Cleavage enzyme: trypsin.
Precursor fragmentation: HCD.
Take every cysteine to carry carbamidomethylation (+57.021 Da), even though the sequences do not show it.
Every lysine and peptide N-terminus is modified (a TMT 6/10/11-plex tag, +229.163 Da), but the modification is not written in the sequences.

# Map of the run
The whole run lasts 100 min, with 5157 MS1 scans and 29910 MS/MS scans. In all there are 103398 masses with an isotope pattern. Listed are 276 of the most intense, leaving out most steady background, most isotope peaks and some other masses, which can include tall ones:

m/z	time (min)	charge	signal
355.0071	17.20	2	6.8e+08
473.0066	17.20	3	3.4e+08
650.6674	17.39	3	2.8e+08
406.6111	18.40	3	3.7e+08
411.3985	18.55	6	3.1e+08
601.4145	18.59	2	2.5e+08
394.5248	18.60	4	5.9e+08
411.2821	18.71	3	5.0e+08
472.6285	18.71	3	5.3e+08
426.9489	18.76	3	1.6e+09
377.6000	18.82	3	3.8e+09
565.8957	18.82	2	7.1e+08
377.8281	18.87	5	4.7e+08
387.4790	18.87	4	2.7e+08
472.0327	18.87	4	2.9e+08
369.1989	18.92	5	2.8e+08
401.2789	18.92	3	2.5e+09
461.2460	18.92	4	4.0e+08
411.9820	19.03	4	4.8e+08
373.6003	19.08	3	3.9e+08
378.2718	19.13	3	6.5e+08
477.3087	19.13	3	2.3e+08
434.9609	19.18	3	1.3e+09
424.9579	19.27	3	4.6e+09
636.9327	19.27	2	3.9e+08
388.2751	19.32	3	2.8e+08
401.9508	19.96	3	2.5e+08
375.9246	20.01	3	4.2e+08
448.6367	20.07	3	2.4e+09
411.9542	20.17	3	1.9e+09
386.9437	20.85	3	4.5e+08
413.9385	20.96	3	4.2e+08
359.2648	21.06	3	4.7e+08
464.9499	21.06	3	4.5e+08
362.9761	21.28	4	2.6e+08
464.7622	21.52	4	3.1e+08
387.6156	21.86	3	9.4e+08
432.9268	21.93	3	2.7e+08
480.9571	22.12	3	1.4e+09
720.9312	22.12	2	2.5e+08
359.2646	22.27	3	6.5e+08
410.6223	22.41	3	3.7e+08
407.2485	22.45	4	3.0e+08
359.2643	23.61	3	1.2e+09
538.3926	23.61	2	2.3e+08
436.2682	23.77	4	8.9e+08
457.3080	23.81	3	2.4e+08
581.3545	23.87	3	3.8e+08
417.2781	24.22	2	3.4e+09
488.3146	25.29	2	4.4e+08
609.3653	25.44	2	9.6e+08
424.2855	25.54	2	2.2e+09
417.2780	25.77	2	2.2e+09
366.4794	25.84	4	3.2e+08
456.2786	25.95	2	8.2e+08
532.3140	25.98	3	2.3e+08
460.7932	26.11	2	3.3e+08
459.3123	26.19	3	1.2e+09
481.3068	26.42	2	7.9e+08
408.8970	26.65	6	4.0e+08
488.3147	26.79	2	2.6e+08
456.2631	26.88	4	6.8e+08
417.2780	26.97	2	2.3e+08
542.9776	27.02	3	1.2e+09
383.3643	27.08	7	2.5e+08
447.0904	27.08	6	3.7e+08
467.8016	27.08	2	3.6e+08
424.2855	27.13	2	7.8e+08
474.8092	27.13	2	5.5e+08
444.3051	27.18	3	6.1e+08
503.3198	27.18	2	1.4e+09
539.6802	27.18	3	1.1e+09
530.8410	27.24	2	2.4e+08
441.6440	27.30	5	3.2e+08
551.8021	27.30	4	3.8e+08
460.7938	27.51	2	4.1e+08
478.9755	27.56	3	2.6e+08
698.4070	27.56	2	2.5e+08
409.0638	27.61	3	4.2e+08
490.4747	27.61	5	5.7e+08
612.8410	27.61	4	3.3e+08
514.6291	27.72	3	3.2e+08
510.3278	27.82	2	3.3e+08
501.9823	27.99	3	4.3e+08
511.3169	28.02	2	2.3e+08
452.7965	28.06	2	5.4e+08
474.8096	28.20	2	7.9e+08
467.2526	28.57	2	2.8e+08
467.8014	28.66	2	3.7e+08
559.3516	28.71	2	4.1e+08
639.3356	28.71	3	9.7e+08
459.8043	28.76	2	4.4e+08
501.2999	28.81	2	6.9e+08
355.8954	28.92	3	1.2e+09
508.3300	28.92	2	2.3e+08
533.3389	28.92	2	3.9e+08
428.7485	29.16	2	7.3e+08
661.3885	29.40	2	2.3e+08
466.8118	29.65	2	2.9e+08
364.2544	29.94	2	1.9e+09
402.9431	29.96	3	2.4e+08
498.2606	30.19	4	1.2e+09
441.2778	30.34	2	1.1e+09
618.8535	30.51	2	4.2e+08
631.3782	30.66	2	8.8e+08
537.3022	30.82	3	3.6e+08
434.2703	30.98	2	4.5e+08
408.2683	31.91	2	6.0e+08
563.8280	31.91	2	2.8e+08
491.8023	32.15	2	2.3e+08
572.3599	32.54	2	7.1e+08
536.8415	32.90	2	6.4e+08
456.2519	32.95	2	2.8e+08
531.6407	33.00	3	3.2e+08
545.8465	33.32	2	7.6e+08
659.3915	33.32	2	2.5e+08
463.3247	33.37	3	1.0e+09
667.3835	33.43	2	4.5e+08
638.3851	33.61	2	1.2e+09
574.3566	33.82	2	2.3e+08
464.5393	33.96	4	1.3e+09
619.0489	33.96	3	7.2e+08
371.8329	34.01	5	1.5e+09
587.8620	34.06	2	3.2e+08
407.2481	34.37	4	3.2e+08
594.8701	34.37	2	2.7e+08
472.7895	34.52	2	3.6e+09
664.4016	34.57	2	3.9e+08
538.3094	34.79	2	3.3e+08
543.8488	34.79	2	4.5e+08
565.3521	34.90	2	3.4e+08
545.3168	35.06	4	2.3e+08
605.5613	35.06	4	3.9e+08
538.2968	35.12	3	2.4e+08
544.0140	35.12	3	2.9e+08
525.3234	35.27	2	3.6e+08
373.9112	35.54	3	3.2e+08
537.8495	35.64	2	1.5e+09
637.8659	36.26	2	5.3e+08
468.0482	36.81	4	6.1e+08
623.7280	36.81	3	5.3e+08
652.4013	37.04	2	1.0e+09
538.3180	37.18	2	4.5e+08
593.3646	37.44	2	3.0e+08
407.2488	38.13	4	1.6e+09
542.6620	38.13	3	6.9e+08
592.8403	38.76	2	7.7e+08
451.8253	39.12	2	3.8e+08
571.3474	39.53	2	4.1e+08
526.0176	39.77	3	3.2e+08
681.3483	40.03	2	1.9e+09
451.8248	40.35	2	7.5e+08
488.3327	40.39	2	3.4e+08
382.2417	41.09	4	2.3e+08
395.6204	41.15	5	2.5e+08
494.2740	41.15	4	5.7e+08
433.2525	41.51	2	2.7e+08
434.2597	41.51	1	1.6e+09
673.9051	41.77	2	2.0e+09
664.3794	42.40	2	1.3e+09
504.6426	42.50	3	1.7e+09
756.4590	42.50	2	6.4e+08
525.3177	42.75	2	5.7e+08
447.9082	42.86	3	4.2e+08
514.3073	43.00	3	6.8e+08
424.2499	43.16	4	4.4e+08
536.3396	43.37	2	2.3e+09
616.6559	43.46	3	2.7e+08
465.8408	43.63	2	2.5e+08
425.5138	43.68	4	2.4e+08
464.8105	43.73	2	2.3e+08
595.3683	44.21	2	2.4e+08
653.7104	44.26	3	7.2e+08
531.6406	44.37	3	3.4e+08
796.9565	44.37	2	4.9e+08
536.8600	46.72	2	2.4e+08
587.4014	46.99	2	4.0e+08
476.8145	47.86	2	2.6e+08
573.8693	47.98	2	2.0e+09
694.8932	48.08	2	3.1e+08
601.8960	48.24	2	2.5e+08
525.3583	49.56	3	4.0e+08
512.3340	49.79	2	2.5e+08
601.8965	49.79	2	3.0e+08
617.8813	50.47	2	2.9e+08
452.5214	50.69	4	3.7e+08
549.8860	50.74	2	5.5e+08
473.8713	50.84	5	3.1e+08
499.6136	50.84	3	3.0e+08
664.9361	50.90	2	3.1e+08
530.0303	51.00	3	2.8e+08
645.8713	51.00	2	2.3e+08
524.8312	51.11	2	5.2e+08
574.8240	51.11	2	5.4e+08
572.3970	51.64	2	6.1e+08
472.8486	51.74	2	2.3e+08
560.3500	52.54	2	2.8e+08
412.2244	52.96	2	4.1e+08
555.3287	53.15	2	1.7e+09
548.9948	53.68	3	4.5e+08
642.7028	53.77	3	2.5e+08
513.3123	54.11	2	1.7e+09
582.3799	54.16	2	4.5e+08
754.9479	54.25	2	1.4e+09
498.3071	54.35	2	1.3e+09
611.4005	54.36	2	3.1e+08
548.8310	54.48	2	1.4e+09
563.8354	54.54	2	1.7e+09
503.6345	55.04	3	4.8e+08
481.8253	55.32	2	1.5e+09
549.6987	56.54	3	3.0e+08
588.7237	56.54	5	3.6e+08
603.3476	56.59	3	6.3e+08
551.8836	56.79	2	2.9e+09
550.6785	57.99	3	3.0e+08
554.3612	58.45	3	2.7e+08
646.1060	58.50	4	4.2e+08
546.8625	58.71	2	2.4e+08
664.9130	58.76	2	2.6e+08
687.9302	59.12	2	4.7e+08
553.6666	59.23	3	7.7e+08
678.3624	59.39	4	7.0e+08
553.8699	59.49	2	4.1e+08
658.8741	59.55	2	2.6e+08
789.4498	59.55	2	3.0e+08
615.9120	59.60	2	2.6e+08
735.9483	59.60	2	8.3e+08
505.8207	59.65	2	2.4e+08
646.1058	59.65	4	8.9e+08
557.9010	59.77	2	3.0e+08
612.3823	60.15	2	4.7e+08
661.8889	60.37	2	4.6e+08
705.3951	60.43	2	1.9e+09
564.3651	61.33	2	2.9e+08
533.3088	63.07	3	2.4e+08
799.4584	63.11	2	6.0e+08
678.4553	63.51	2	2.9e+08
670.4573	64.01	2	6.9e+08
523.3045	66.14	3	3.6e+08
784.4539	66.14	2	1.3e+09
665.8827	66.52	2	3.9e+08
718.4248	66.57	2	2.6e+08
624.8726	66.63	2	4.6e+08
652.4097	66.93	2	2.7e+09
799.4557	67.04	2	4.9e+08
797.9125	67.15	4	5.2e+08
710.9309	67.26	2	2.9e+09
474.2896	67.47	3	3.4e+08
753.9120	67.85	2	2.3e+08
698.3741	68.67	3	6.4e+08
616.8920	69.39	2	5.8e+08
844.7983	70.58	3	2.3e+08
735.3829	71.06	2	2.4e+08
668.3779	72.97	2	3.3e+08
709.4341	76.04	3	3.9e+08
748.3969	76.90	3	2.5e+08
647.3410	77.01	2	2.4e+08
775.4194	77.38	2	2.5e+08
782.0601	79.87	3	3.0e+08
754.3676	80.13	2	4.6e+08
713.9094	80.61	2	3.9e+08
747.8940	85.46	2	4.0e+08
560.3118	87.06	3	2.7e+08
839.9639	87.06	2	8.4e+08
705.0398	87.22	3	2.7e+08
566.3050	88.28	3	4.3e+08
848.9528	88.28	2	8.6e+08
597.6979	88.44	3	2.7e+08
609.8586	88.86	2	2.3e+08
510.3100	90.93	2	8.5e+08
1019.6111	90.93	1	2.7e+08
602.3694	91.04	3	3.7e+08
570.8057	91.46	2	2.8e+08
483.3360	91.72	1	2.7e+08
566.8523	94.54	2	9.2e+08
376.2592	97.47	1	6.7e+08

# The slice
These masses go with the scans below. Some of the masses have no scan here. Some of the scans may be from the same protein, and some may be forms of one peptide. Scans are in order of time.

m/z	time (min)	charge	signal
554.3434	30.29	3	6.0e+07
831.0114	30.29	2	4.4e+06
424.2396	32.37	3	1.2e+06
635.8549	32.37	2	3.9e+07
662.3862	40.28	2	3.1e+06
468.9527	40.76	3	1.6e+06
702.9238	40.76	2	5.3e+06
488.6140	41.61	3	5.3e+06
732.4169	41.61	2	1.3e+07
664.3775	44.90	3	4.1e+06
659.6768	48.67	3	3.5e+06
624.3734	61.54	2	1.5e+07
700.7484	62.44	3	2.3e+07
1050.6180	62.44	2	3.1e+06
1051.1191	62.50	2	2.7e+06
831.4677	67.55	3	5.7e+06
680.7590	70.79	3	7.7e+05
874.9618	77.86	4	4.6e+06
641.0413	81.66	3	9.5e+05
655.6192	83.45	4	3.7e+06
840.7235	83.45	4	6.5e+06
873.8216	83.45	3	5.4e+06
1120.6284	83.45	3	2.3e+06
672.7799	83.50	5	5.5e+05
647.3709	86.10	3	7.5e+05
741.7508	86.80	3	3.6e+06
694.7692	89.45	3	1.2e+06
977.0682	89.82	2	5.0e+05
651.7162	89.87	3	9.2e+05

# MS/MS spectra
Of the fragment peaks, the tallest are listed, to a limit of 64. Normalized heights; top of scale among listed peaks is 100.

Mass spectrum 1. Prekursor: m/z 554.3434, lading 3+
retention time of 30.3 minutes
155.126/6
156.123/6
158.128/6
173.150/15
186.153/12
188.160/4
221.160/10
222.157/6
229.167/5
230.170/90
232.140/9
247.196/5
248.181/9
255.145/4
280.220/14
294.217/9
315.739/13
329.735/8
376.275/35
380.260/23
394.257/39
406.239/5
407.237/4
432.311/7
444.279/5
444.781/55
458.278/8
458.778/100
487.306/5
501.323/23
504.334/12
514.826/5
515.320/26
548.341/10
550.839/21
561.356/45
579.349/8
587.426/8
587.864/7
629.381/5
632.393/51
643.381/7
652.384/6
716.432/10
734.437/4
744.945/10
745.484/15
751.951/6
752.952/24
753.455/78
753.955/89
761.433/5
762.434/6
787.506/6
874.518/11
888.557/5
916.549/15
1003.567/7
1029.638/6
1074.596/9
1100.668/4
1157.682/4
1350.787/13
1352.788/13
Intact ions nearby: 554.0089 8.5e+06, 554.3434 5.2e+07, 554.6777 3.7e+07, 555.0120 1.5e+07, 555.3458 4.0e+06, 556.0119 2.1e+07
Peak identities: [(376.275, "y1+"), (504.334, "y2+"), (561.356, "y3+"), (632.393, "y4+"), (874.518, "y6+"), (1003.567, "y7+"), (1074.596, "y8+"), (587.426, "b1+"), (294.217, "b1++"), (329.735, "b2++"), (787.506, "b3+"), (394.257, "b3++"), (916.549, "b4+"), (458.778, "b4++"), (1029.638, "b5+"), (515.320, "b5++"), (1100.668, "b6+"), (550.839, "b6++"), (1157.682, "b7+"), (579.349, "b7++"), (643.381, "b8++"), (487.306, "y2-NH3+"), (888.557, "a4+"), (548.341, "p-H2O+++"), (230.170, "intact tag")]
Candidates, best first:
- KAEEIAGQK (0.99)

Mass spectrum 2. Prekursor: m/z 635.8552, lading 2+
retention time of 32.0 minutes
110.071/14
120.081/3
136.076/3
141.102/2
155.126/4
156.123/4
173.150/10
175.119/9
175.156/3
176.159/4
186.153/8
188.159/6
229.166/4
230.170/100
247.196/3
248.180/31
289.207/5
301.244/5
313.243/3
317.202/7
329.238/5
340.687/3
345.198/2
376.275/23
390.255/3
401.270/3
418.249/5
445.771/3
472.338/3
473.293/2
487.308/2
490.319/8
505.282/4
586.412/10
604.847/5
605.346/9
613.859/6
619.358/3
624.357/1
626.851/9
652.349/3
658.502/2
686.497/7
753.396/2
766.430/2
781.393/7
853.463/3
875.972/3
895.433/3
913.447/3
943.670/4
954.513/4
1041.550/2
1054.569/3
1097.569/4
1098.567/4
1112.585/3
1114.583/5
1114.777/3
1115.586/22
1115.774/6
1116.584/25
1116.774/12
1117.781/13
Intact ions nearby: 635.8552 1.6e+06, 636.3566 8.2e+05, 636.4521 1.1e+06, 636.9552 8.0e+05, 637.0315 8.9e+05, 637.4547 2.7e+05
Peak identities: [(376.275, "y1+"), (490.319, "y2+"), (619.358, "y3+"), (766.430, "y4+"), (853.463, "y5+"), (954.513, "y6+"), (317.202, "b1+"), (418.249, "b2+"), (505.282, "b3+"), (652.349, "b4+"), (781.393, "b5+"), (895.433, "b6+"), (473.293, "y2-NH3+"), (289.207, "a1+"), (390.255, "a2+"), (624.357, "a4+"), (753.396, "a5+"), (626.851, "p-H2O++"), (120.081, "imm(F)"), (230.170, "intact tag")]
Candidates, best first:
- STSFENK (0.99)

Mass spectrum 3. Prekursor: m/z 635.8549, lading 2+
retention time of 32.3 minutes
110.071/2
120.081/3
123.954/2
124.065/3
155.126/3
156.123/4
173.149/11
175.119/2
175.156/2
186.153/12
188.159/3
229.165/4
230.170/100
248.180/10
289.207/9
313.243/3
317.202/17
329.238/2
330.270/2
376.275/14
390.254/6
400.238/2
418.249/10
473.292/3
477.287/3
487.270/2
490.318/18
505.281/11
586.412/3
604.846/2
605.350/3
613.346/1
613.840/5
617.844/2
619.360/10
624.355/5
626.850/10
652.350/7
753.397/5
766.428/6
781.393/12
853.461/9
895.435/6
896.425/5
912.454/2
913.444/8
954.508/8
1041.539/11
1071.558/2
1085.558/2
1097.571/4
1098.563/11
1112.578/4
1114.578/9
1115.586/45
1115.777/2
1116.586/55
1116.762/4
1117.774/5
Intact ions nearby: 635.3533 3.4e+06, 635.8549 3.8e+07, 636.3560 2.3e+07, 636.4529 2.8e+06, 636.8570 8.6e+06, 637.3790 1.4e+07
The same precursor as scan 2 and at about the same time. The peaks in common include that scan's b5+, b6+, y1+, y2+, y3+, y4+, y5+ and y6+.
Peak identities: [(376.275, "y1+"), (490.318, "y2+"), (619.360, "y3+"), (766.428, "y4+"), (853.461, "y5+"), (954.508, "y6+"), (317.202, "b1+"), (418.249, "b2+"), (505.281, "b3+"), (652.350, "b4+"), (781.393, "b5+"), (895.435, "b6+"), (473.292, "y2-NH3+"), (400.238, "b2-H2O+"), (487.270, "b3-H2O+"), (289.207, "a1+"), (390.254, "a2+"), (477.287, "a3+"), (624.355, "a4+"), (753.397, "a5+"), (626.850, "p-H2O++"), (120.081, "imm(F)"), (230.170, "intact tag")]
Candidates, best first:
- STSFENK (0.99)

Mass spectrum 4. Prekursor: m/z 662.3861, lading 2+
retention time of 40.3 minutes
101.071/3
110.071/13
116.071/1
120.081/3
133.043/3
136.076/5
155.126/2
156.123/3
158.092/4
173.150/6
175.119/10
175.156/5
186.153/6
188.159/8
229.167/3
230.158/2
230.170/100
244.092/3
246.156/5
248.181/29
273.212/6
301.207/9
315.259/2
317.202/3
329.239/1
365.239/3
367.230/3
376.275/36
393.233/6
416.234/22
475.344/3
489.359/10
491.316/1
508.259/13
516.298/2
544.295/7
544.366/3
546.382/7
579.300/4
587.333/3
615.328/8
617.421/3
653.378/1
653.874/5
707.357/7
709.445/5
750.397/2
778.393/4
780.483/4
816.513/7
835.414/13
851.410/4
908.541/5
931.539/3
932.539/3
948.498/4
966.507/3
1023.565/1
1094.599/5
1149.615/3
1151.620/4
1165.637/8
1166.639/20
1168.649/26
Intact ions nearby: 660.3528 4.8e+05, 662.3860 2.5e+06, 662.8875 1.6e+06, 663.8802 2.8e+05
Peak identities: [(376.275, "y1+"), (489.359, "y2+"), (546.382, "y3+"), (709.445, "y4+"), (780.483, "y5+"), (908.541, "y6+"), (1023.565, "y7+"), (301.207, "b1+"), (416.234, "b2+"), (544.295, "b3+"), (615.328, "b4+"), (778.393, "b5+"), (835.414, "b6+"), (948.498, "b7+"), (273.212, "a1+"), (516.298, "a3+"), (587.333, "a4+"), (750.397, "a5+"), (653.378, "p-H2O++"), (653.874, "p-NH3++"), (101.071, "imm(Q)"), (136.076, "imm(Y)"), (230.170, "intact tag")]
Candidates, best first:
- ADQAYGIK (0.99)

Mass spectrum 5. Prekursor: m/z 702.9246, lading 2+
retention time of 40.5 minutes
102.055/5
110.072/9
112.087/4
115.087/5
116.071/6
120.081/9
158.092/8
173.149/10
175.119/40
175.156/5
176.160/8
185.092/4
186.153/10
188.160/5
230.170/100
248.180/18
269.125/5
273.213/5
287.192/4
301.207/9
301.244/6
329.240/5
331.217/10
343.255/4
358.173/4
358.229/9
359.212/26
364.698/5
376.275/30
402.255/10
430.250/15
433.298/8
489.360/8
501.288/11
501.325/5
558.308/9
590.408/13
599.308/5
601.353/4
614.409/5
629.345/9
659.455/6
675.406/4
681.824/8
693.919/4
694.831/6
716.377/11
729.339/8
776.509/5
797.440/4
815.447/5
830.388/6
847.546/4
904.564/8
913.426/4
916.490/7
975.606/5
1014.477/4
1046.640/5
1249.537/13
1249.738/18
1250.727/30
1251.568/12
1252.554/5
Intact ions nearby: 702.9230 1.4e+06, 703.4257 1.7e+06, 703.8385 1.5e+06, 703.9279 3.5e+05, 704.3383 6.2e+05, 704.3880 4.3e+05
Peak identities: [(376.275, "y1+"), (489.360, "y2+"), (590.408, "y3+"), (776.509, "y5+"), (847.546, "y6+"), (904.564, "y7+"), (975.606, "y8+"), (1046.640, "y9+"), (359.212, "b1+"), (430.250, "b2+"), (501.288, "b3+"), (558.308, "b4+"), (629.345, "b5+"), (716.377, "b6+"), (815.447, "b7+"), (916.490, "b8+"), (797.440, "b7-H2O+"), (331.217, "a1+"), (402.255, "a2+"), (601.353, "a5+"), (693.919, "p-H2O++"), (102.055, "imm(E)"), (230.170, "intact tag")]
Candidates, best first:
- EAAGASVTLK (0.99)

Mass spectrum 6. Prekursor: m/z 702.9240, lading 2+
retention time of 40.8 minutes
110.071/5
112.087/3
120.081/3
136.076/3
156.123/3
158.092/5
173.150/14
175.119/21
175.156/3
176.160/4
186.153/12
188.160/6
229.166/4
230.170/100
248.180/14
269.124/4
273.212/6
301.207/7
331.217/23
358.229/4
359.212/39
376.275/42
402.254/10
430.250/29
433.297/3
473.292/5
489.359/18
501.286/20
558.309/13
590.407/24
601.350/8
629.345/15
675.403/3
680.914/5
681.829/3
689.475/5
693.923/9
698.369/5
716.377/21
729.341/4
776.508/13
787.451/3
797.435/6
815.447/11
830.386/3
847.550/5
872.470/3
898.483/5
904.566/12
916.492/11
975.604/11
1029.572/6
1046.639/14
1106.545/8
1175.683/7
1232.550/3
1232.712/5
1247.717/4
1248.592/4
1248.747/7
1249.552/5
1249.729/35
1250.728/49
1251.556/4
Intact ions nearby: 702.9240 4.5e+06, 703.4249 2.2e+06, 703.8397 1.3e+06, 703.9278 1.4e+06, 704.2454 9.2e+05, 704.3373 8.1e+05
The same precursor as scan 5 and at about the same time. Recurring here: that scan's y1+, y2+, y3+, y5+, y6+, y7+, y8+ and y9+.
Peak identities: [(376.275, "y1+"), (489.359, "y2+"), (590.407, "y3+"), (689.475, "y4+"), (776.508, "y5+"), (847.550, "y6+"), (904.566, "y7+"), (975.604, "y8+"), (1046.639, "y9+"), (359.212, "b1+"), (430.250, "b2+"), (501.286, "b3+"), (558.309, "b4+"), (629.345, "b5+"), (716.377, "b6+"), (815.447, "b7+"), (916.492, "b8+"), (1029.572, "b9+"), (698.369, "b6-H2O+"), (797.435, "b7-H2O+"), (898.483, "b8-H2O+"), (331.217, "a1+"), (402.254, "a2+"), (473.292, "a3+"), (601.350, "a5+"), (787.451, "a7+"), (693.923, "p-H2O++"), (230.170, "intact tag")]
Candidates, best first:
- EAAGASVTLK (0.99)

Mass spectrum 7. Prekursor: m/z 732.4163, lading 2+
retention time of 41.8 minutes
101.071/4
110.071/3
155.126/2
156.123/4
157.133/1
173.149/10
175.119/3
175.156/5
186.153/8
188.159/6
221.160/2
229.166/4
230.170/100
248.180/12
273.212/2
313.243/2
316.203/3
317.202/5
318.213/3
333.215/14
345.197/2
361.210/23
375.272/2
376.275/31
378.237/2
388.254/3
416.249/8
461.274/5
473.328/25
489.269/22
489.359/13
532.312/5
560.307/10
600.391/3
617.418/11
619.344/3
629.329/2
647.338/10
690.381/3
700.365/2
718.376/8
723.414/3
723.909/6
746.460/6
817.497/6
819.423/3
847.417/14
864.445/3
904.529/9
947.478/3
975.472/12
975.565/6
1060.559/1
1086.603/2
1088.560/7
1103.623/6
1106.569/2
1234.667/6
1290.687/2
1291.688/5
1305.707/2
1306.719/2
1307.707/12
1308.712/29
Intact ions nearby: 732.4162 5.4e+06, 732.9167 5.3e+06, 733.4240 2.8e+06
Peak identities: [(376.275, "y1+"), (489.359, "y2+"), (617.418, "y3+"), (746.460, "y4+"), (817.497, "y5+"), (904.529, "y6+"), (975.565, "y7+"), (1103.623, "y8+"), (361.210, "b1+"), (489.269, "b2+"), (560.307, "b3+"), (647.338, "b4+"), (718.376, "b5+"), (847.417, "b6+"), (975.472, "b7+"), (1088.560, "b8+"), (600.391, "y3-NH3+"), (1086.603, "y8-NH3+"), (629.329, "b4-H2O+"), (700.365, "b5-H2O+"), (333.215, "a1+"), (461.274, "a2+"), (532.312, "a3+"), (619.344, "a4+"), (690.381, "a5+"), (819.423, "a6+"), (947.478, "a7+"), (1060.559, "a8+"), (723.414, "p-H2O++"), (723.909, "p-NH3++"), (101.071, "imm(Q)"), (230.170, "intact tag")]
Candidates, best first:
- MQASAEQLK (0.99)

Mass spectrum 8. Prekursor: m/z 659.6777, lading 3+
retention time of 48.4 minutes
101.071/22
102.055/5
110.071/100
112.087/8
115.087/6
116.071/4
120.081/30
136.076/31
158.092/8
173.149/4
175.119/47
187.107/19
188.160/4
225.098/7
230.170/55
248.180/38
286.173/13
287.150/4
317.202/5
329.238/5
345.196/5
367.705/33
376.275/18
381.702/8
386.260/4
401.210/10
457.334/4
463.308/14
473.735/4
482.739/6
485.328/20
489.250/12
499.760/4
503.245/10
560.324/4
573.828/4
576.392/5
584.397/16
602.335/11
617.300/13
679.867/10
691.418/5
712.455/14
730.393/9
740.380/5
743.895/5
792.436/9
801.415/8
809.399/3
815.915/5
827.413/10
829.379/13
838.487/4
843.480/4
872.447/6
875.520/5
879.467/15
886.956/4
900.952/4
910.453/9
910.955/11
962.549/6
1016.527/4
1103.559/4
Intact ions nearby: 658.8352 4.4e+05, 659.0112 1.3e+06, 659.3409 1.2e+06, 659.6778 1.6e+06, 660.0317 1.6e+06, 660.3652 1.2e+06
Peak identities: [(175.119, "y1+"), (617.300, "y5+"), (829.379, "y7+"), (815.915, "y14++"), (345.196, "b1+"), (489.250, "b3+"), (602.335, "b4+"), (730.393, "b5+"), (843.480, "b6+"), (573.828, "b8++"), (679.867, "b10++"), (743.895, "b11++"), (900.952, "b14++"), (158.092, "y1-NH3+"), (317.202, "a1+"), (101.071, "imm(Q)"), (102.055, "imm(E)"), (112.087, "imm(R-NH3)"), (120.081, "imm(F)"), (230.170, "intact tag")]
Candidates, best first:
- DGSIQLFRPDQNAER at M+2 (0.99)

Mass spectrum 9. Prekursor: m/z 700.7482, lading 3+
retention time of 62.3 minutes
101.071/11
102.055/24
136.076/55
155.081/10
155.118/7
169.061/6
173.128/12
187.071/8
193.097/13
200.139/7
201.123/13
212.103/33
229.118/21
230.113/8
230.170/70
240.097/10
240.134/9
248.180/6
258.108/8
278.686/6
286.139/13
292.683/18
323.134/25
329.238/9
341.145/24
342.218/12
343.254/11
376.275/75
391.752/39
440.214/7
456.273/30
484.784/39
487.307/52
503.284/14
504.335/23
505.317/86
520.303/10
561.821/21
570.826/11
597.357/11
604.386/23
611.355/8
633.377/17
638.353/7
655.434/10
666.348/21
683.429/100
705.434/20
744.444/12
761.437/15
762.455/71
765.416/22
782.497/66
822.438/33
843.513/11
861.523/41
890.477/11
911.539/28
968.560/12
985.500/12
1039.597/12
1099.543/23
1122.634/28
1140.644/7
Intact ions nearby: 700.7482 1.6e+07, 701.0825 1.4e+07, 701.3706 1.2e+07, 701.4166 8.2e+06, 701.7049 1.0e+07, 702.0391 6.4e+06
Peak identities: [(376.275, "y1+"), (505.317, "y2+"), (604.386, "y3+"), (705.434, "y4+"), (762.455, "y5+"), (861.523, "y6+"), (329.238, "b1+"), (487.307, "b3+"), (683.429, "b5+"), (782.497, "b6+"), (911.539, "b7+"), (968.560, "b8+"), (1039.597, "b9+"), (1140.644, "b10+"), (744.444, "y5-H2O+"), (843.513, "y6-H2O+"), (1122.634, "b10-H2O+"), (655.434, "a5+"), (169.061, "int EG-H2O"), (173.128, "int TV-CO"), (187.071, "int EG"), (201.123, "int TV"), (212.103, "int GAT-H2O"), (229.118, "int VE"), (230.113, "int GAT"), (240.097, "int EGA-H2O"), (258.108, "int EGA"), (286.139, "int VEG"), (102.055, "imm(E)"), (230.170, "intact tag")]
Candidates, best first:
- VGTPVVEGATVVGTVEK (0.99)
Probably co-isolated: LCYVGYNIEQEQK, 3+, precursor 701.37. Ions: b2+ 503.284, y2+ 504.335, y3+ 633.377, b3+ 666.348, y4+ 761.437, b4+ 765.416, b5+ 822.438, y5+ 890.477, b6+ 985.500, b7+ 1099.543

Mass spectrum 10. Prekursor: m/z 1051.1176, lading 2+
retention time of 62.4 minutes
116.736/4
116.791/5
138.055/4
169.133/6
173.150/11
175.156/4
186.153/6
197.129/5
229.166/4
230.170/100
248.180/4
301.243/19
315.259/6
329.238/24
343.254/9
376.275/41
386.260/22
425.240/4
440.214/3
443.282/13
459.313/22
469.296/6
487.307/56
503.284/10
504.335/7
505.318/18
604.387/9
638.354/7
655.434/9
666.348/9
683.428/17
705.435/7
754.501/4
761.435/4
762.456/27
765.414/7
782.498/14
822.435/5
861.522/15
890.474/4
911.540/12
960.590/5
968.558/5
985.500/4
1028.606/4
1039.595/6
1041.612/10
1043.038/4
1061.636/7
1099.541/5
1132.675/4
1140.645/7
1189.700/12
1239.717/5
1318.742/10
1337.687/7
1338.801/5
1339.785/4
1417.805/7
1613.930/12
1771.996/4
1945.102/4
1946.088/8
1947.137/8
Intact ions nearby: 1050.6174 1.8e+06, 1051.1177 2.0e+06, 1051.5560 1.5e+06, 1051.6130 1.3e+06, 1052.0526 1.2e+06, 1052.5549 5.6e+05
Peak identities: [(376.275, "y1+"), (505.318, "y2+"), (604.387, "y3+"), (705.435, "y4+"), (762.456, "y5+"), (861.522, "y6+"), (960.590, "y7+"), (1061.636, "y8+"), (1132.675, "y9+"), (1189.700, "y10+"), (1318.742, "y11+"), (1417.805, "y12+"), (1613.930, "y14+"), (1771.996, "y16+"), (329.238, "b1+"), (386.260, "b2+"), (487.307, "b3+"), (683.428, "b5+"), (782.498, "b6+"), (911.540, "b7+"), (968.558, "b8+"), (1039.595, "b9+"), (1140.645, "b10+"), (1239.717, "b11+"), (469.296, "b3-H2O+"), (301.243, "a1+"), (459.313, "a3+"), (655.434, "a5+"), (754.501, "a6+"), (1041.612, "p-H2O++"), (169.133, "int PV-CO"), (197.129, "int PV"), (425.240, "int PVVE"), (230.170, "intact tag")]
Candidates, best first:
- VGTPVVEGATVVGTVEK at M+1 (0.99)

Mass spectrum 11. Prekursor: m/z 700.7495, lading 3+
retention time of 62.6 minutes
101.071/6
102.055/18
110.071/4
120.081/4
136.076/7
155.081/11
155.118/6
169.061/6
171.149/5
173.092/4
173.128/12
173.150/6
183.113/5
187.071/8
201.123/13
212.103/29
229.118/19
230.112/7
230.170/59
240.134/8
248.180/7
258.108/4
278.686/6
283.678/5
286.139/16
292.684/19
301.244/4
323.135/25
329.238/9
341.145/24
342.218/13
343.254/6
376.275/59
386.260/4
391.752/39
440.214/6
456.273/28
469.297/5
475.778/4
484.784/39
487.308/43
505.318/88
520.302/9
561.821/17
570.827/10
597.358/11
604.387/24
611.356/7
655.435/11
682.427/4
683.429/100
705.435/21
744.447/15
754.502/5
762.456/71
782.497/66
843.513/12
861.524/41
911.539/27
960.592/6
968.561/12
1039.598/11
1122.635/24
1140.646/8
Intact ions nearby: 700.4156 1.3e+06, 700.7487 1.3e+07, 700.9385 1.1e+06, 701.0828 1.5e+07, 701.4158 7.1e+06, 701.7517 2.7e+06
The same precursor as scan 9 and at about the same time. Recurring here: scan 9's b9+, b10+, y1+, y2+, y3+, y4+, y5+ and y6+.
Peak identities: [(376.275, "y1+"), (505.318, "y2+"), (604.387, "y3+"), (705.435, "y4+"), (762.456, "y5+"), (861.524, "y6+"), (960.592, "y7+"), (329.238, "b1+"), (386.260, "b2+"), (487.308, "b3+"), (683.429, "b5+"), (782.497, "b6+"), (911.539, "b7+"), (968.561, "b8+"), (1039.598, "b9+"), (1140.646, "b10+"), (744.447, "y5-H2O+"), (843.513, "y6-H2O+"), (469.297, "b3-H2O+"), (1122.635, "b10-H2O+"), (301.244, "a1+"), (655.435, "a5+"), (754.502, "a6+"), (155.081, "int AT-H2O"), (169.061, "int EG-H2O"), (173.092, "int AT"), (173.128, "int TV-CO"), (183.113, "int TV-H2O"), (187.071, "int EG"), (201.123, "int TV"), (212.103, "int GAT-H2O"), (229.118, "int VE"), (230.112, "int GAT"), (258.108, "int EGA"), (286.139, "int VEG"), (102.055, "imm(E)"), (230.170, "intact tag")]
Candidates, best first:
- VGTPVVEGATVVGTVEK (0.99)

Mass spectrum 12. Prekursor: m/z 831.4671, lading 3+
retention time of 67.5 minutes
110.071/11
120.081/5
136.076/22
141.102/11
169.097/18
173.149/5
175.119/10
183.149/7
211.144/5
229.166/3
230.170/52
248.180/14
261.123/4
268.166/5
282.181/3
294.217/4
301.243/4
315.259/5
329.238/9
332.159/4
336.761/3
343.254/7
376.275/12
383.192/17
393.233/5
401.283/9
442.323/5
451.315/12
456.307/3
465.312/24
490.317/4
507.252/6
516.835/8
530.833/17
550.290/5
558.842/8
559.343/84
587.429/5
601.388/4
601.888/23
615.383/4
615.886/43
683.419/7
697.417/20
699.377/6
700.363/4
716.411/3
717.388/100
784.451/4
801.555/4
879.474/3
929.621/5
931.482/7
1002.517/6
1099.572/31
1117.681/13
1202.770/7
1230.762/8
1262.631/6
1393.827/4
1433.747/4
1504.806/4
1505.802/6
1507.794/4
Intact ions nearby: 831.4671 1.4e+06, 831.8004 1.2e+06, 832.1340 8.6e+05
Peak identities: [(175.119, "y1+"), (507.252, "y5+"), (717.388, "y7+"), (931.482, "y9+"), (1002.517, "y10+"), (1099.572, "y11+"), (550.290, "y11++"), (1262.631, "y12+"), (587.429, "b1+"), (294.217, "b1++"), (801.555, "b3+"), (401.283, "b3++"), (929.621, "b4+"), (465.312, "b4++"), (530.833, "b5++"), (1117.681, "b6+"), (559.343, "b6++"), (1230.762, "b7+"), (615.886, "b7++"), (1393.827, "b8+"), (697.417, "b8++"), (332.159, "y3-NH3+"), (699.377, "y7-H2O+"), (700.363, "y7-NH3+"), (456.307, "b4-H2O++"), (1202.770, "a7+"), (141.102, "int PA-CO"), (169.097, "int PA"), (183.149, "int PL-CO"), (211.144, "int PL"), (261.123, "int YP"), (268.166, "int PAV"), (282.181, "int PLA"), (383.192, "int PAVD"), (136.076, "imm(Y)"), (230.170, "intact tag")]
Candidates, best first:
- KLTQMGIYPAVDPLASSSR (0.99)

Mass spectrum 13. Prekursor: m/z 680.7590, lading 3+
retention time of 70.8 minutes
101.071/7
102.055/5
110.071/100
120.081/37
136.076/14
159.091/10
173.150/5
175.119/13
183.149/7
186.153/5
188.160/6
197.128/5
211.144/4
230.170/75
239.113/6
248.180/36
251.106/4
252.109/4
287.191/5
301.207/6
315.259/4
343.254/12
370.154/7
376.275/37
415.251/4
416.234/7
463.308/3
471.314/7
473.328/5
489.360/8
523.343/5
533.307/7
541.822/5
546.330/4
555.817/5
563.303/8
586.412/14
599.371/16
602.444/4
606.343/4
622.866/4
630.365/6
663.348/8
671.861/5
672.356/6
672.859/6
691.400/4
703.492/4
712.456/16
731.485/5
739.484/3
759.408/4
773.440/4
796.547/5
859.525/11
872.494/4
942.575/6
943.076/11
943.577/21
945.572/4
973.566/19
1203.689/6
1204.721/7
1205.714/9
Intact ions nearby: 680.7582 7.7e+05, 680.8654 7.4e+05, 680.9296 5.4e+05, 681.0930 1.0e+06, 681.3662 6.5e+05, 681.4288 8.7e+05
Peak identities: [(376.275, "y1+"), (489.360, "y2+"), (586.412, "y3+"), (796.547, "y5+"), (739.484, "y11++"), (287.191, "b1+"), (416.234, "b2+"), (563.303, "b3+"), (773.440, "b5+"), (622.866, "b9++"), (102.055, "imm(E)"), (120.081, "imm(F)"), (230.170, "intact tag")]
Candidates, best first:
- GEFPITTLRPIPIK (0.90)
Probably co-isolated: ATLDELLK, 2+, precursor 680.93. Ions: y3+ 602.444, b4+ 630.365, y4+ 731.485, b5+ 759.408, b6+ 872.494

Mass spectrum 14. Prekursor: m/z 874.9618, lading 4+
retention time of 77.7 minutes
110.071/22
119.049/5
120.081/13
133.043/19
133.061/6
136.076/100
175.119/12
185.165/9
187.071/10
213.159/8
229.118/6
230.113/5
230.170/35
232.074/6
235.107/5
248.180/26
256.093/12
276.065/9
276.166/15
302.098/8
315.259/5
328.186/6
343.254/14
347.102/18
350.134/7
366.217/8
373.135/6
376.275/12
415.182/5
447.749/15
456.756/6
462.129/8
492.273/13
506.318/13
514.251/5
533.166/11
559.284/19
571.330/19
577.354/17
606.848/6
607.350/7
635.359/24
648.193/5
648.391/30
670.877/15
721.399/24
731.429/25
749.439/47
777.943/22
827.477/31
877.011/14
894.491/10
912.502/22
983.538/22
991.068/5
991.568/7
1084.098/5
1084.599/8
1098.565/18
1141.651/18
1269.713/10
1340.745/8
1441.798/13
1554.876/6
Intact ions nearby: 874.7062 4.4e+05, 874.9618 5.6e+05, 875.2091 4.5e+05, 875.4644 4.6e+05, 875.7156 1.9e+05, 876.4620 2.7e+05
Peak identities: [(175.119, "y1+"), (276.166, "y2+"), (559.284, "y5+"), (1141.651, "y8+"), (571.330, "y8++"), (606.848, "y9++"), (1269.713, "y10+"), (635.359, "y10++"), (1340.745, "y11+"), (670.877, "y11++"), (1441.798, "y12+"), (721.399, "y12++"), (1554.876, "y13+"), (777.943, "y13++"), (827.477, "y14++"), (877.011, "y15++"), (991.068, "y17++"), (1084.098, "y19++"), (343.254, "b1+"), (506.318, "b2+"), (577.354, "b3+"), (648.391, "b4+"), (749.439, "b5+"), (912.502, "b6+"), (983.538, "b7+"), (1098.565, "b8+"), (731.429, "b5-H2O+"), (894.491, "b6-H2O+"), (315.259, "a1+"), (185.165, "int LV-CO"), (187.071, "int AD"), (213.159, "int LV"), (229.118, "int DL"), (230.113, "int TAG"), (232.074, "int CA"), (235.107, "int YA"), (276.065, "int DC"), (302.098, "int DAD"), (328.186, "int DLV"), (347.102, "int ADC"), (350.134, "int YAD"), (373.135, "int ADAD"), (415.182, "int DADL"), (462.129, "int DCAD"), (133.043, "imm(C(cam))"), (136.076, "imm(Y)"), (230.170, "intact tag"), (607.350, "y9++ isotope"), (991.568, "y17++ isotope"), (1084.599, "y19++ isotope")]
Candidates, best first:
- IYAATYADCADADLVVITAGAPQKPGETR at M+1 (0.99)

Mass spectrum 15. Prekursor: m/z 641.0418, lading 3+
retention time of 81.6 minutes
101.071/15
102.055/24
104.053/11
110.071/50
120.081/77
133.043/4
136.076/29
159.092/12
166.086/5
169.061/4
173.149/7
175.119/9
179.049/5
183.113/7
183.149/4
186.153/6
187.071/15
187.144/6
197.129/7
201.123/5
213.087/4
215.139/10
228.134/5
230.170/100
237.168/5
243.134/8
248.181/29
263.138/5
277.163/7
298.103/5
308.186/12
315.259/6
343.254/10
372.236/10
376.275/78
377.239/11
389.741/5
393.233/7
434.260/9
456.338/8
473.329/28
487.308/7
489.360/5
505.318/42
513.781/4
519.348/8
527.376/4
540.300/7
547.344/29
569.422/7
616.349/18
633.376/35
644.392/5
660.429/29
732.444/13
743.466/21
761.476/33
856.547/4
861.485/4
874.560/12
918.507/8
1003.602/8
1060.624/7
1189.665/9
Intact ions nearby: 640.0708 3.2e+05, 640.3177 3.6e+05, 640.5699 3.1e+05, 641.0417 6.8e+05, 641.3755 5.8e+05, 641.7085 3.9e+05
Peak identities: [(376.275, "y1+"), (505.318, "y2+"), (633.376, "y3+"), (732.444, "y4+"), (861.485, "y5+"), (918.507, "y6+"), (377.239, "b1+"), (434.260, "b2+"), (547.344, "b3+"), (660.429, "b4+"), (761.476, "b5+"), (874.560, "b6+"), (1003.602, "b7+"), (1060.624, "b8+"), (1189.665, "b9+"), (487.308, "y2-H2O+"), (616.349, "y3-NH3+"), (308.186, "y3-H2O++"), (743.466, "b5-H2O+"), (856.547, "b6-H2O+"), (519.348, "a3+"), (169.061, "int EG-H2O"), (187.071, "int EG"), (187.144, "int LT-CO"), (197.129, "int LT-H2O"), (215.139, "int LT"), (228.134, "int VQ"), (243.134, "int LE"), (101.071, "imm(Q)"), (102.055, "imm(E)"), (120.081, "imm(F)"), (230.170, "intact tag")]
Candidates, best first:
- FGILTLEGEVQEK (0.99)

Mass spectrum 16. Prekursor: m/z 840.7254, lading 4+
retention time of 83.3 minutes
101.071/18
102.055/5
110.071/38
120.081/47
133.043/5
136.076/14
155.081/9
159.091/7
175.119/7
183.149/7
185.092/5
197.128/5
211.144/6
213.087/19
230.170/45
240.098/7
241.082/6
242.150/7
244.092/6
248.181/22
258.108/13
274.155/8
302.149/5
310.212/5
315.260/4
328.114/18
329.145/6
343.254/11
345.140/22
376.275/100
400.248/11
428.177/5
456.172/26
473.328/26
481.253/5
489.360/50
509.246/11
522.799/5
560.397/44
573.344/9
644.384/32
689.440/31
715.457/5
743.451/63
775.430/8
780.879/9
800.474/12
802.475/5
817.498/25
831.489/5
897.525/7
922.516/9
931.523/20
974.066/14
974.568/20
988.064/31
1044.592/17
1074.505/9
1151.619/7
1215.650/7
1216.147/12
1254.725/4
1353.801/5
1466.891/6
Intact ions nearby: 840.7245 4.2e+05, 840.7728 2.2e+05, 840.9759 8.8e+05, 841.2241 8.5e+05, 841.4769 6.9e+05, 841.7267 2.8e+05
Peak identities: [(376.275, "y1+"), (489.360, "y2+"), (560.397, "y3+"), (689.440, "y4+"), (817.498, "y5+"), (343.254, "b1+"), (573.344, "b3+"), (644.384, "b4+"), (743.451, "b5+"), (897.525, "b7+"), (1044.592, "b8+"), (1254.725, "b10+"), (1353.801, "b11+"), (1466.891, "b12+"), (802.475, "b13++"), (931.523, "b17++"), (988.064, "b18++"), (1151.619, "b21++"), (1215.650, "b22++"), (800.474, "y5-NH3+"), (400.248, "y5-H2O++"), (922.516, "b17-H2O++"), (315.260, "a1+"), (715.457, "a5+"), (155.081, "int PG"), (183.149, "int PI-CO"), (185.092, "int PD-CO"), (197.128, "int VP"), (211.144, "int PI"), (213.087, "int PD"), (240.098, "int QE-H2O"), (242.150, "int QI"), (244.092, "int DQ"), (258.108, "int QE"), (302.149, "int PGF"), (310.212, "int PIV"), (328.114, "int PDD"), (329.145, "int QEA"), (456.172, "int PDDQ"), (101.071, "imm(Q)"), (102.055, "imm(E)"), (110.071, "imm(H)"), (120.081, "imm(F)"), (230.170, "intact tag"), (1216.147, "b22++ isotope")]
Candidates, best first:
- LTEAVPGFPIVLHGGSGIPDDQIQEAIK (0.90)

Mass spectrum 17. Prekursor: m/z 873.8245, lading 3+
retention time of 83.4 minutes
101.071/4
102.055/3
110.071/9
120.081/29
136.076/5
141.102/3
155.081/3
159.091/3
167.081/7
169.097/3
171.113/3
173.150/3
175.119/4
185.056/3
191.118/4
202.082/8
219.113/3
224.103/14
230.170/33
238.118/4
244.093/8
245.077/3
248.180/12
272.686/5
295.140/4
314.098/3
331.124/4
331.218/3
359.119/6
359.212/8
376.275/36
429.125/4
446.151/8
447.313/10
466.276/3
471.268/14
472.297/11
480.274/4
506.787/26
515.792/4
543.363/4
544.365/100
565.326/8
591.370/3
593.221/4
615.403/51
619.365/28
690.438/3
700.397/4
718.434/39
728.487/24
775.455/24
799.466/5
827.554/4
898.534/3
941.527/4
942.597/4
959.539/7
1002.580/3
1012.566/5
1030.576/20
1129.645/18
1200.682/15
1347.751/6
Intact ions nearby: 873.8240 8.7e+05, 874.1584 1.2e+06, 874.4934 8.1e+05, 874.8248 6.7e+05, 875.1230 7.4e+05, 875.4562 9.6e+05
Peak identities: [(376.275, "y1+"), (447.313, "y2+"), (544.365, "y3+"), (272.686, "y3++"), (615.403, "y4+"), (728.487, "y5+"), (827.554, "y6+"), (359.212, "b1+"), (472.297, "b2+"), (619.365, "b3+"), (718.434, "b4+"), (775.455, "b5+"), (959.539, "b7+"), (1030.576, "b8+"), (1129.645, "b9+"), (1200.682, "b10+"), (1347.751, "b11+"), (941.527, "b7-H2O+"), (1012.566, "b8-H2O+"), (331.218, "a1+"), (591.370, "a3+"), (690.438, "a4+"), (1002.580, "a8+"), (141.102, "int AP-CO"), (155.081, "int GP"), (169.097, "int AP"), (171.113, "int AV"), (191.118, "int AF-CO"), (202.082, "int SN"), (219.113, "int AF"), (244.093, "int NE"), (245.077, "int ED"), (331.124, "int SNE"), (359.119, "int NED"), (446.151, "int SNED"), (102.055, "imm(E)"), (120.081, "imm(F)"), (230.170, "intact tag")]
Candidates, best first:
- ELFVGPSAVAFSNEDVIAPAK (0.90)

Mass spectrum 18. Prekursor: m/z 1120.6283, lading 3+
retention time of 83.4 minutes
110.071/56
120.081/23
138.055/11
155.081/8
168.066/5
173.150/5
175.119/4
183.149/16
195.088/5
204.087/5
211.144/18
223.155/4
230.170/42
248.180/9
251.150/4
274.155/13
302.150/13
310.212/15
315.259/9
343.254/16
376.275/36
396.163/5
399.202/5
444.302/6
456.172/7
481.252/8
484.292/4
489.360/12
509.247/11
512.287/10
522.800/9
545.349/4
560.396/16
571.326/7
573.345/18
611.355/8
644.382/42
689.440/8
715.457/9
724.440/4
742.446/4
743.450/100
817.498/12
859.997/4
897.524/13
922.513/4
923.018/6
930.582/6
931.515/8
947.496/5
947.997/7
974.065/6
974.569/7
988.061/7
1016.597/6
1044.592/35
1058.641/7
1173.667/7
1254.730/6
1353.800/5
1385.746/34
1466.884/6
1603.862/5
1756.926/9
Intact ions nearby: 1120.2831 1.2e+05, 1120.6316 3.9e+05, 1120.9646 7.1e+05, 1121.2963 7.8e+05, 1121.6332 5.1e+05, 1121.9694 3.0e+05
Same neutral mass as scan 16, in a different charge state and at about the same time. Recurring here: scan 16's b12+, b17++, b18++, y1+, y2+, y3+, y4+ and y5+.
Peak identities: [(376.275, "y1+"), (489.360, "y2+"), (560.396, "y3+"), (689.440, "y4+"), (817.498, "y5+"), (930.582, "y6+"), (1058.641, "y7+"), (1173.667, "y8+"), (1385.746, "y10+"), (1756.926, "y15+"), (947.496, "y16++"), (343.254, "b1+"), (444.302, "b2+"), (573.345, "b3+"), (644.382, "b4+"), (743.450, "b5+"), (897.524, "b7+"), (1044.592, "b8+"), (1254.730, "b10+"), (1353.800, "b11+"), (1466.884, "b12+"), (931.515, "b17++"), (988.061, "b18++"), (922.513, "b17-H2O++"), (315.259, "a1+"), (545.349, "a3+"), (715.457, "a5+"), (1016.597, "a8+"), (155.081, "int PG"), (183.149, "int PI-CO"), (195.088, "int HG"), (211.144, "int PI"), (223.155, "int LH-CO"), (251.150, "int LH"), (302.150, "int PGF"), (310.212, "int PIV"), (399.202, "int PGFP"), (456.172, "int PDDQ"), (512.287, "int PGFPI"), (611.355, "int PGFPIV"), (110.071, "imm(H)"), (120.081, "imm(F)"), (230.170, "intact tag"), (923.018, "b17-H2O++ isotope"), (947.997, "y16++ isotope")]
Candidates, best first:
- LTEAVPGFPIVLHGGSGIPDDQIQEAIK (0.99)

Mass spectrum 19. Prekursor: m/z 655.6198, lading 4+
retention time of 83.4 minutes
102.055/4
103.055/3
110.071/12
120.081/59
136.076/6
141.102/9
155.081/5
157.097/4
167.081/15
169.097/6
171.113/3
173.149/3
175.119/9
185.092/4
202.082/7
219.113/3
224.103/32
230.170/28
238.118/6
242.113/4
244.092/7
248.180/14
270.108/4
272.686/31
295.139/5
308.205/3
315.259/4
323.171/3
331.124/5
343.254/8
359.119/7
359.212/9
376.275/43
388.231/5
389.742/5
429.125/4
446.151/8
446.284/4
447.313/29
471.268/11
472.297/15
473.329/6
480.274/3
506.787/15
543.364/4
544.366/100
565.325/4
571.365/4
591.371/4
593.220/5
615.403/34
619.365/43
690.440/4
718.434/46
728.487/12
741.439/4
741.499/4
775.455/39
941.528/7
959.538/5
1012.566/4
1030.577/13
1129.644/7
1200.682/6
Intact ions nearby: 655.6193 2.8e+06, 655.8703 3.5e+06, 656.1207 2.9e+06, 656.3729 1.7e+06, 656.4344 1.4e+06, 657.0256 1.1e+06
The same neutral mass as scan 17, in a different charge state and at about the same time. Recurring here: scan 17's b9+, b10+, y1+, y2+, y3+, y3++, y4+ and y5+.
Peak identities: [(376.275, "y1+"), (447.313, "y2+"), (544.366, "y3+"), (272.686, "y3++"), (615.403, "y4+"), (308.205, "y4++"), (728.487, "y5+"), (359.212, "b1+"), (472.297, "b2+"), (619.365, "b3+"), (718.434, "b4+"), (775.455, "b5+"), (959.538, "b7+"), (1030.577, "b8+"), (1129.644, "b9+"), (1200.682, "b10+"), (941.528, "b7-H2O+"), (1012.566, "b8-H2O+"), (591.371, "a3+"), (690.440, "a4+"), (141.102, "int AP-CO"), (155.081, "int GP"), (157.097, "int VG"), (167.081, "int PS-H2O"), (169.097, "int AP"), (171.113, "int AV"), (185.092, "int PS"), (202.082, "int SN"), (219.113, "int AF"), (224.103, "int GPS-H2O"), (242.113, "int GPS"), (244.092, "int NE"), (331.124, "int SNE"), (359.119, "int NED"), (446.151, "int SNED"), (102.055, "imm(E)"), (120.081, "imm(F)"), (230.170, "intact tag")]
Candidates, best first:
- ELFVGPSAVAFSNEDVIAPAK (0.99)

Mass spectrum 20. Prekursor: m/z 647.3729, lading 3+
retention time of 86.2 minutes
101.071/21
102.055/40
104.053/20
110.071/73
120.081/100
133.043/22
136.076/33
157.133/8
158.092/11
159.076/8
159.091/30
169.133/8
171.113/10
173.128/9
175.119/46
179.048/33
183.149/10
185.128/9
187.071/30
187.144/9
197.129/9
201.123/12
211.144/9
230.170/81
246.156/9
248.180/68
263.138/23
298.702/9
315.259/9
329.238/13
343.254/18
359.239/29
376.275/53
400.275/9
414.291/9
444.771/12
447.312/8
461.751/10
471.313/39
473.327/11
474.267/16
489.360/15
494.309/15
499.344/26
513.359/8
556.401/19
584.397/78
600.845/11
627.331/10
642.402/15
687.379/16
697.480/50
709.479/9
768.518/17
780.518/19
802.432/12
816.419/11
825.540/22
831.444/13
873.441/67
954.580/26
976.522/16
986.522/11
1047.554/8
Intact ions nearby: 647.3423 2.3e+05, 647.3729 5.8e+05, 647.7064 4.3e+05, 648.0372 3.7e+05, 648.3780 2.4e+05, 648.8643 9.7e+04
Peak identities: [(175.119, "y1+"), (246.156, "y2+"), (359.239, "y3+"), (474.267, "y4+"), (687.379, "y6+"), (816.419, "y7+"), (873.441, "y8+"), (986.522, "y9+"), (343.254, "b1+"), (414.291, "b2+"), (471.313, "b3+"), (584.397, "b4+"), (697.480, "b5+"), (768.518, "b6+"), (825.540, "b7+"), (954.580, "b8+"), (158.092, "y1-NH3+"), (315.259, "a1+"), (556.401, "a4+"), (102.055, "imm(E)"), (230.170, "intact tag")]
Candidates, best first:
- LAGILAGELGENVDLAR (0.99)
Probably co-isolated: VAVPLAIAGGQIAVFER, 3+, precursor 647.39. Ions: b2+ 400.275, b3+ 499.344, b5+ 709.479, b6+ 780.518, y9+ 976.522, y10+ 1047.554

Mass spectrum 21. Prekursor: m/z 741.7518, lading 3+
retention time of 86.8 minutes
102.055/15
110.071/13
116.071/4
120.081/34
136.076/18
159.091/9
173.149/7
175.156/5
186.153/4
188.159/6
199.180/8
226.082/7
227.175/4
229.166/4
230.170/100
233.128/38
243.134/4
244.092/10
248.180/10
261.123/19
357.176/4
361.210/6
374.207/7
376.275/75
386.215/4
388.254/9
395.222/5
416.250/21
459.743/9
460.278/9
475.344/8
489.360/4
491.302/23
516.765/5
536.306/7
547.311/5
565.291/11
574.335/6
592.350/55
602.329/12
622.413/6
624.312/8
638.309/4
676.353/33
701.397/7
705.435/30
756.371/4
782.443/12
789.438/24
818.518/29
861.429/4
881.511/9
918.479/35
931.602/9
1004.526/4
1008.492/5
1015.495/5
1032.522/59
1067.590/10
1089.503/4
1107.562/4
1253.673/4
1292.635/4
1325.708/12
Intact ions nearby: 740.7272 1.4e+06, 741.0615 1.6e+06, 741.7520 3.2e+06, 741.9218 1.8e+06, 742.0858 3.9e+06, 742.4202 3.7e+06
Peak identities: [(376.275, "y1+"), (491.302, "y2+"), (592.350, "y3+"), (705.435, "y4+"), (818.518, "y5+"), (931.602, "y6+"), (361.210, "b1+"), (460.278, "b2+"), (547.311, "b3+"), (676.353, "b4+"), (789.438, "b5+"), (918.479, "b6+"), (1032.522, "b7+"), (1292.635, "b9+"), (574.335, "y3-H2O+"), (1015.495, "b7-NH3+"), (1004.526, "a7+"), (199.180, "int IL-CO"), (226.082, "int EN-H2O"), (227.175, "int IL"), (233.128, "int PY-CO"), (243.134, "int EL"), (244.092, "int EN"), (261.123, "int PY"), (357.176, "int LEN"), (374.207, "int PYI"), (102.055, "imm(E)"), (136.076, "imm(Y)"), (230.170, "intact tag")]
Candidates, best first:
- MVSELENPYILITDK (0.99)

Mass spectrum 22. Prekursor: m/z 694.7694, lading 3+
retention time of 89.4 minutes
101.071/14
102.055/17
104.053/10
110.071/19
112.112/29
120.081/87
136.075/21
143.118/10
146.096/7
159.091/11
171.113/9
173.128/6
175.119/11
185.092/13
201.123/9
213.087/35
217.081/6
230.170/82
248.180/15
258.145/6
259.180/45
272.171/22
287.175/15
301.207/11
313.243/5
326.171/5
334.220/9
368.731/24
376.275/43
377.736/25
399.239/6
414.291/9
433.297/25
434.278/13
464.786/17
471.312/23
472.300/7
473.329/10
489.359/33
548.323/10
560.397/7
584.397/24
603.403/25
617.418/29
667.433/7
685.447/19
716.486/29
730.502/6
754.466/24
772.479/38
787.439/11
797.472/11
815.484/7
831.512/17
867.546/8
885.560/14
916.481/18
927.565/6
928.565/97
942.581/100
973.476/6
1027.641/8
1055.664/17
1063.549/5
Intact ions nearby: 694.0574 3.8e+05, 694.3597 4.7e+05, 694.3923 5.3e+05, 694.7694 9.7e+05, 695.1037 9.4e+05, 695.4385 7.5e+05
Peak identities: [(489.359, "y2+"), (603.403, "y3+"), (716.486, "y4+"), (831.512, "y5+"), (928.565, "y6+"), (464.786, "y6++"), (1027.641, "y7+"), (301.207, "b1+"), (414.291, "b2+"), (471.312, "b3+"), (584.397, "b4+"), (685.447, "b5+"), (772.479, "b6+"), (885.560, "b7+"), (942.581, "b8+"), (1055.664, "b9+"), (667.433, "b5-H2O+"), (754.466, "b6-H2O+"), (867.546, "b7-H2O+"), (258.145, "int SLG"), (326.171, "int PDL"), (797.472, "int PDLNK"), (230.170, "intact tag")]
Candidates, best first:
- ALGLTSLGIVPDLNKL (0.99)

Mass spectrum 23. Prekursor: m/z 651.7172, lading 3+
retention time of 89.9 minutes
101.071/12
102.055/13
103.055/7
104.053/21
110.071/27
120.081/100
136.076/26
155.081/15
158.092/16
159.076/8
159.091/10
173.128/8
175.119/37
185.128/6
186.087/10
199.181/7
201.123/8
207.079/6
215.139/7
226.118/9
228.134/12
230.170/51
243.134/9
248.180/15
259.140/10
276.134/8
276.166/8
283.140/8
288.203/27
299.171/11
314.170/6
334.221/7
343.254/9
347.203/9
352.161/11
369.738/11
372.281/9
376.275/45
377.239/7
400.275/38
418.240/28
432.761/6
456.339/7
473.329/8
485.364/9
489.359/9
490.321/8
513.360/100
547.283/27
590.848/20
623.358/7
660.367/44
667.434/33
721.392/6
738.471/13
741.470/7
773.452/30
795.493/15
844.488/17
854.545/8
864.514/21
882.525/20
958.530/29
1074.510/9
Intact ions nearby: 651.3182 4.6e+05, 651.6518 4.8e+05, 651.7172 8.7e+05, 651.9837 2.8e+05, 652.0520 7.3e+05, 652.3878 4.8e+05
Peak identities: [(175.119, "y1+"), (276.166, "y2+"), (347.203, "y3+"), (418.240, "y4+"), (547.283, "y5+"), (660.367, "y6+"), (773.452, "y7+"), (844.488, "y8+"), (958.530, "y9+"), (400.275, "b2+"), (513.360, "b3+"), (667.434, "b5+"), (738.471, "b6+"), (795.493, "b7+"), (882.525, "b8+"), (158.092, "y1-NH3+"), (259.140, "y2-NH3+"), (864.514, "b8-H2O+"), (372.281, "a2+"), (485.364, "a3+"), (155.081, "int PG"), (173.128, "int SL-CO"), (185.128, "int AL"), (186.087, "int NA"), (201.123, "int SL"), (215.139, "int LE-CO"), (226.118, "int PGA"), (228.134, "int LN"), (243.134, "int LE"), (283.140, "int PGAG"), (299.171, "int LNA"), (314.170, "int LEA"), (102.055, "imm(E)"), (230.170, "intact tag")]
Candidates, best first:
- GLLPGAGSLNALLEAATR (0.99)

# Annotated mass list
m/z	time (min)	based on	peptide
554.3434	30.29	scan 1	KAEEIAGQK
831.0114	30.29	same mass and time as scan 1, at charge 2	KAEEIAGQK
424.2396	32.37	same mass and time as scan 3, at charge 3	STSFENK
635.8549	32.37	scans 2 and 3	STSFENK
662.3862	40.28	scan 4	ADQAYGIK
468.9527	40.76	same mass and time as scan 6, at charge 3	EAAGASVTLK
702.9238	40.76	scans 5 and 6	EAAGASVTLK
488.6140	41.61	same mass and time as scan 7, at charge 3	MQASAEQLK
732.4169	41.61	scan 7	MQASAEQLK
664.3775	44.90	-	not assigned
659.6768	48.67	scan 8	DGSIQLFRPDQNAER at M+2
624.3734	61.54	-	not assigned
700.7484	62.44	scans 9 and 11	VGTPVVEGATVVGTVEK
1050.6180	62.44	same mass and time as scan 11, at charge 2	VGTPVVEGATVVGTVEK
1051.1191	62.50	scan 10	VGTPVVEGATVVGTVEK at M+1
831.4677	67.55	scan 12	KLTQMGIYPAVDPLASSSR
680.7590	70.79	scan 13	GEFPITTLRPIPIK
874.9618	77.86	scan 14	IYAATYADCADADLVVITAGAPQKPGETR at M+1
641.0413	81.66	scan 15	FGILTLEGEVQEK
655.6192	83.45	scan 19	ELFVGPSAVAFSNEDVIAPAK
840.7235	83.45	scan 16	LTEAVPGFPIVLHGGSGIPDDQIQEAIK
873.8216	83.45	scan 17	ELFVGPSAVAFSNEDVIAPAK
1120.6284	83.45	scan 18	LTEAVPGFPIVLHGGSGIPDDQIQEAIK
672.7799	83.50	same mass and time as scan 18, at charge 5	LTEAVPGFPIVLHGGSGIPDDQIQEAIK
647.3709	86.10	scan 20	LAGILAGELGENVDLAR
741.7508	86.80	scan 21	MVSELENPYILITDK
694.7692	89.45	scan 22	ALGLTSLGIVPDLNKL
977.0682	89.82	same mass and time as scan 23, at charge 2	GLLPGAGSLNALLEAATR
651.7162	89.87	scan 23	GLLPGAGSLNALLEAATR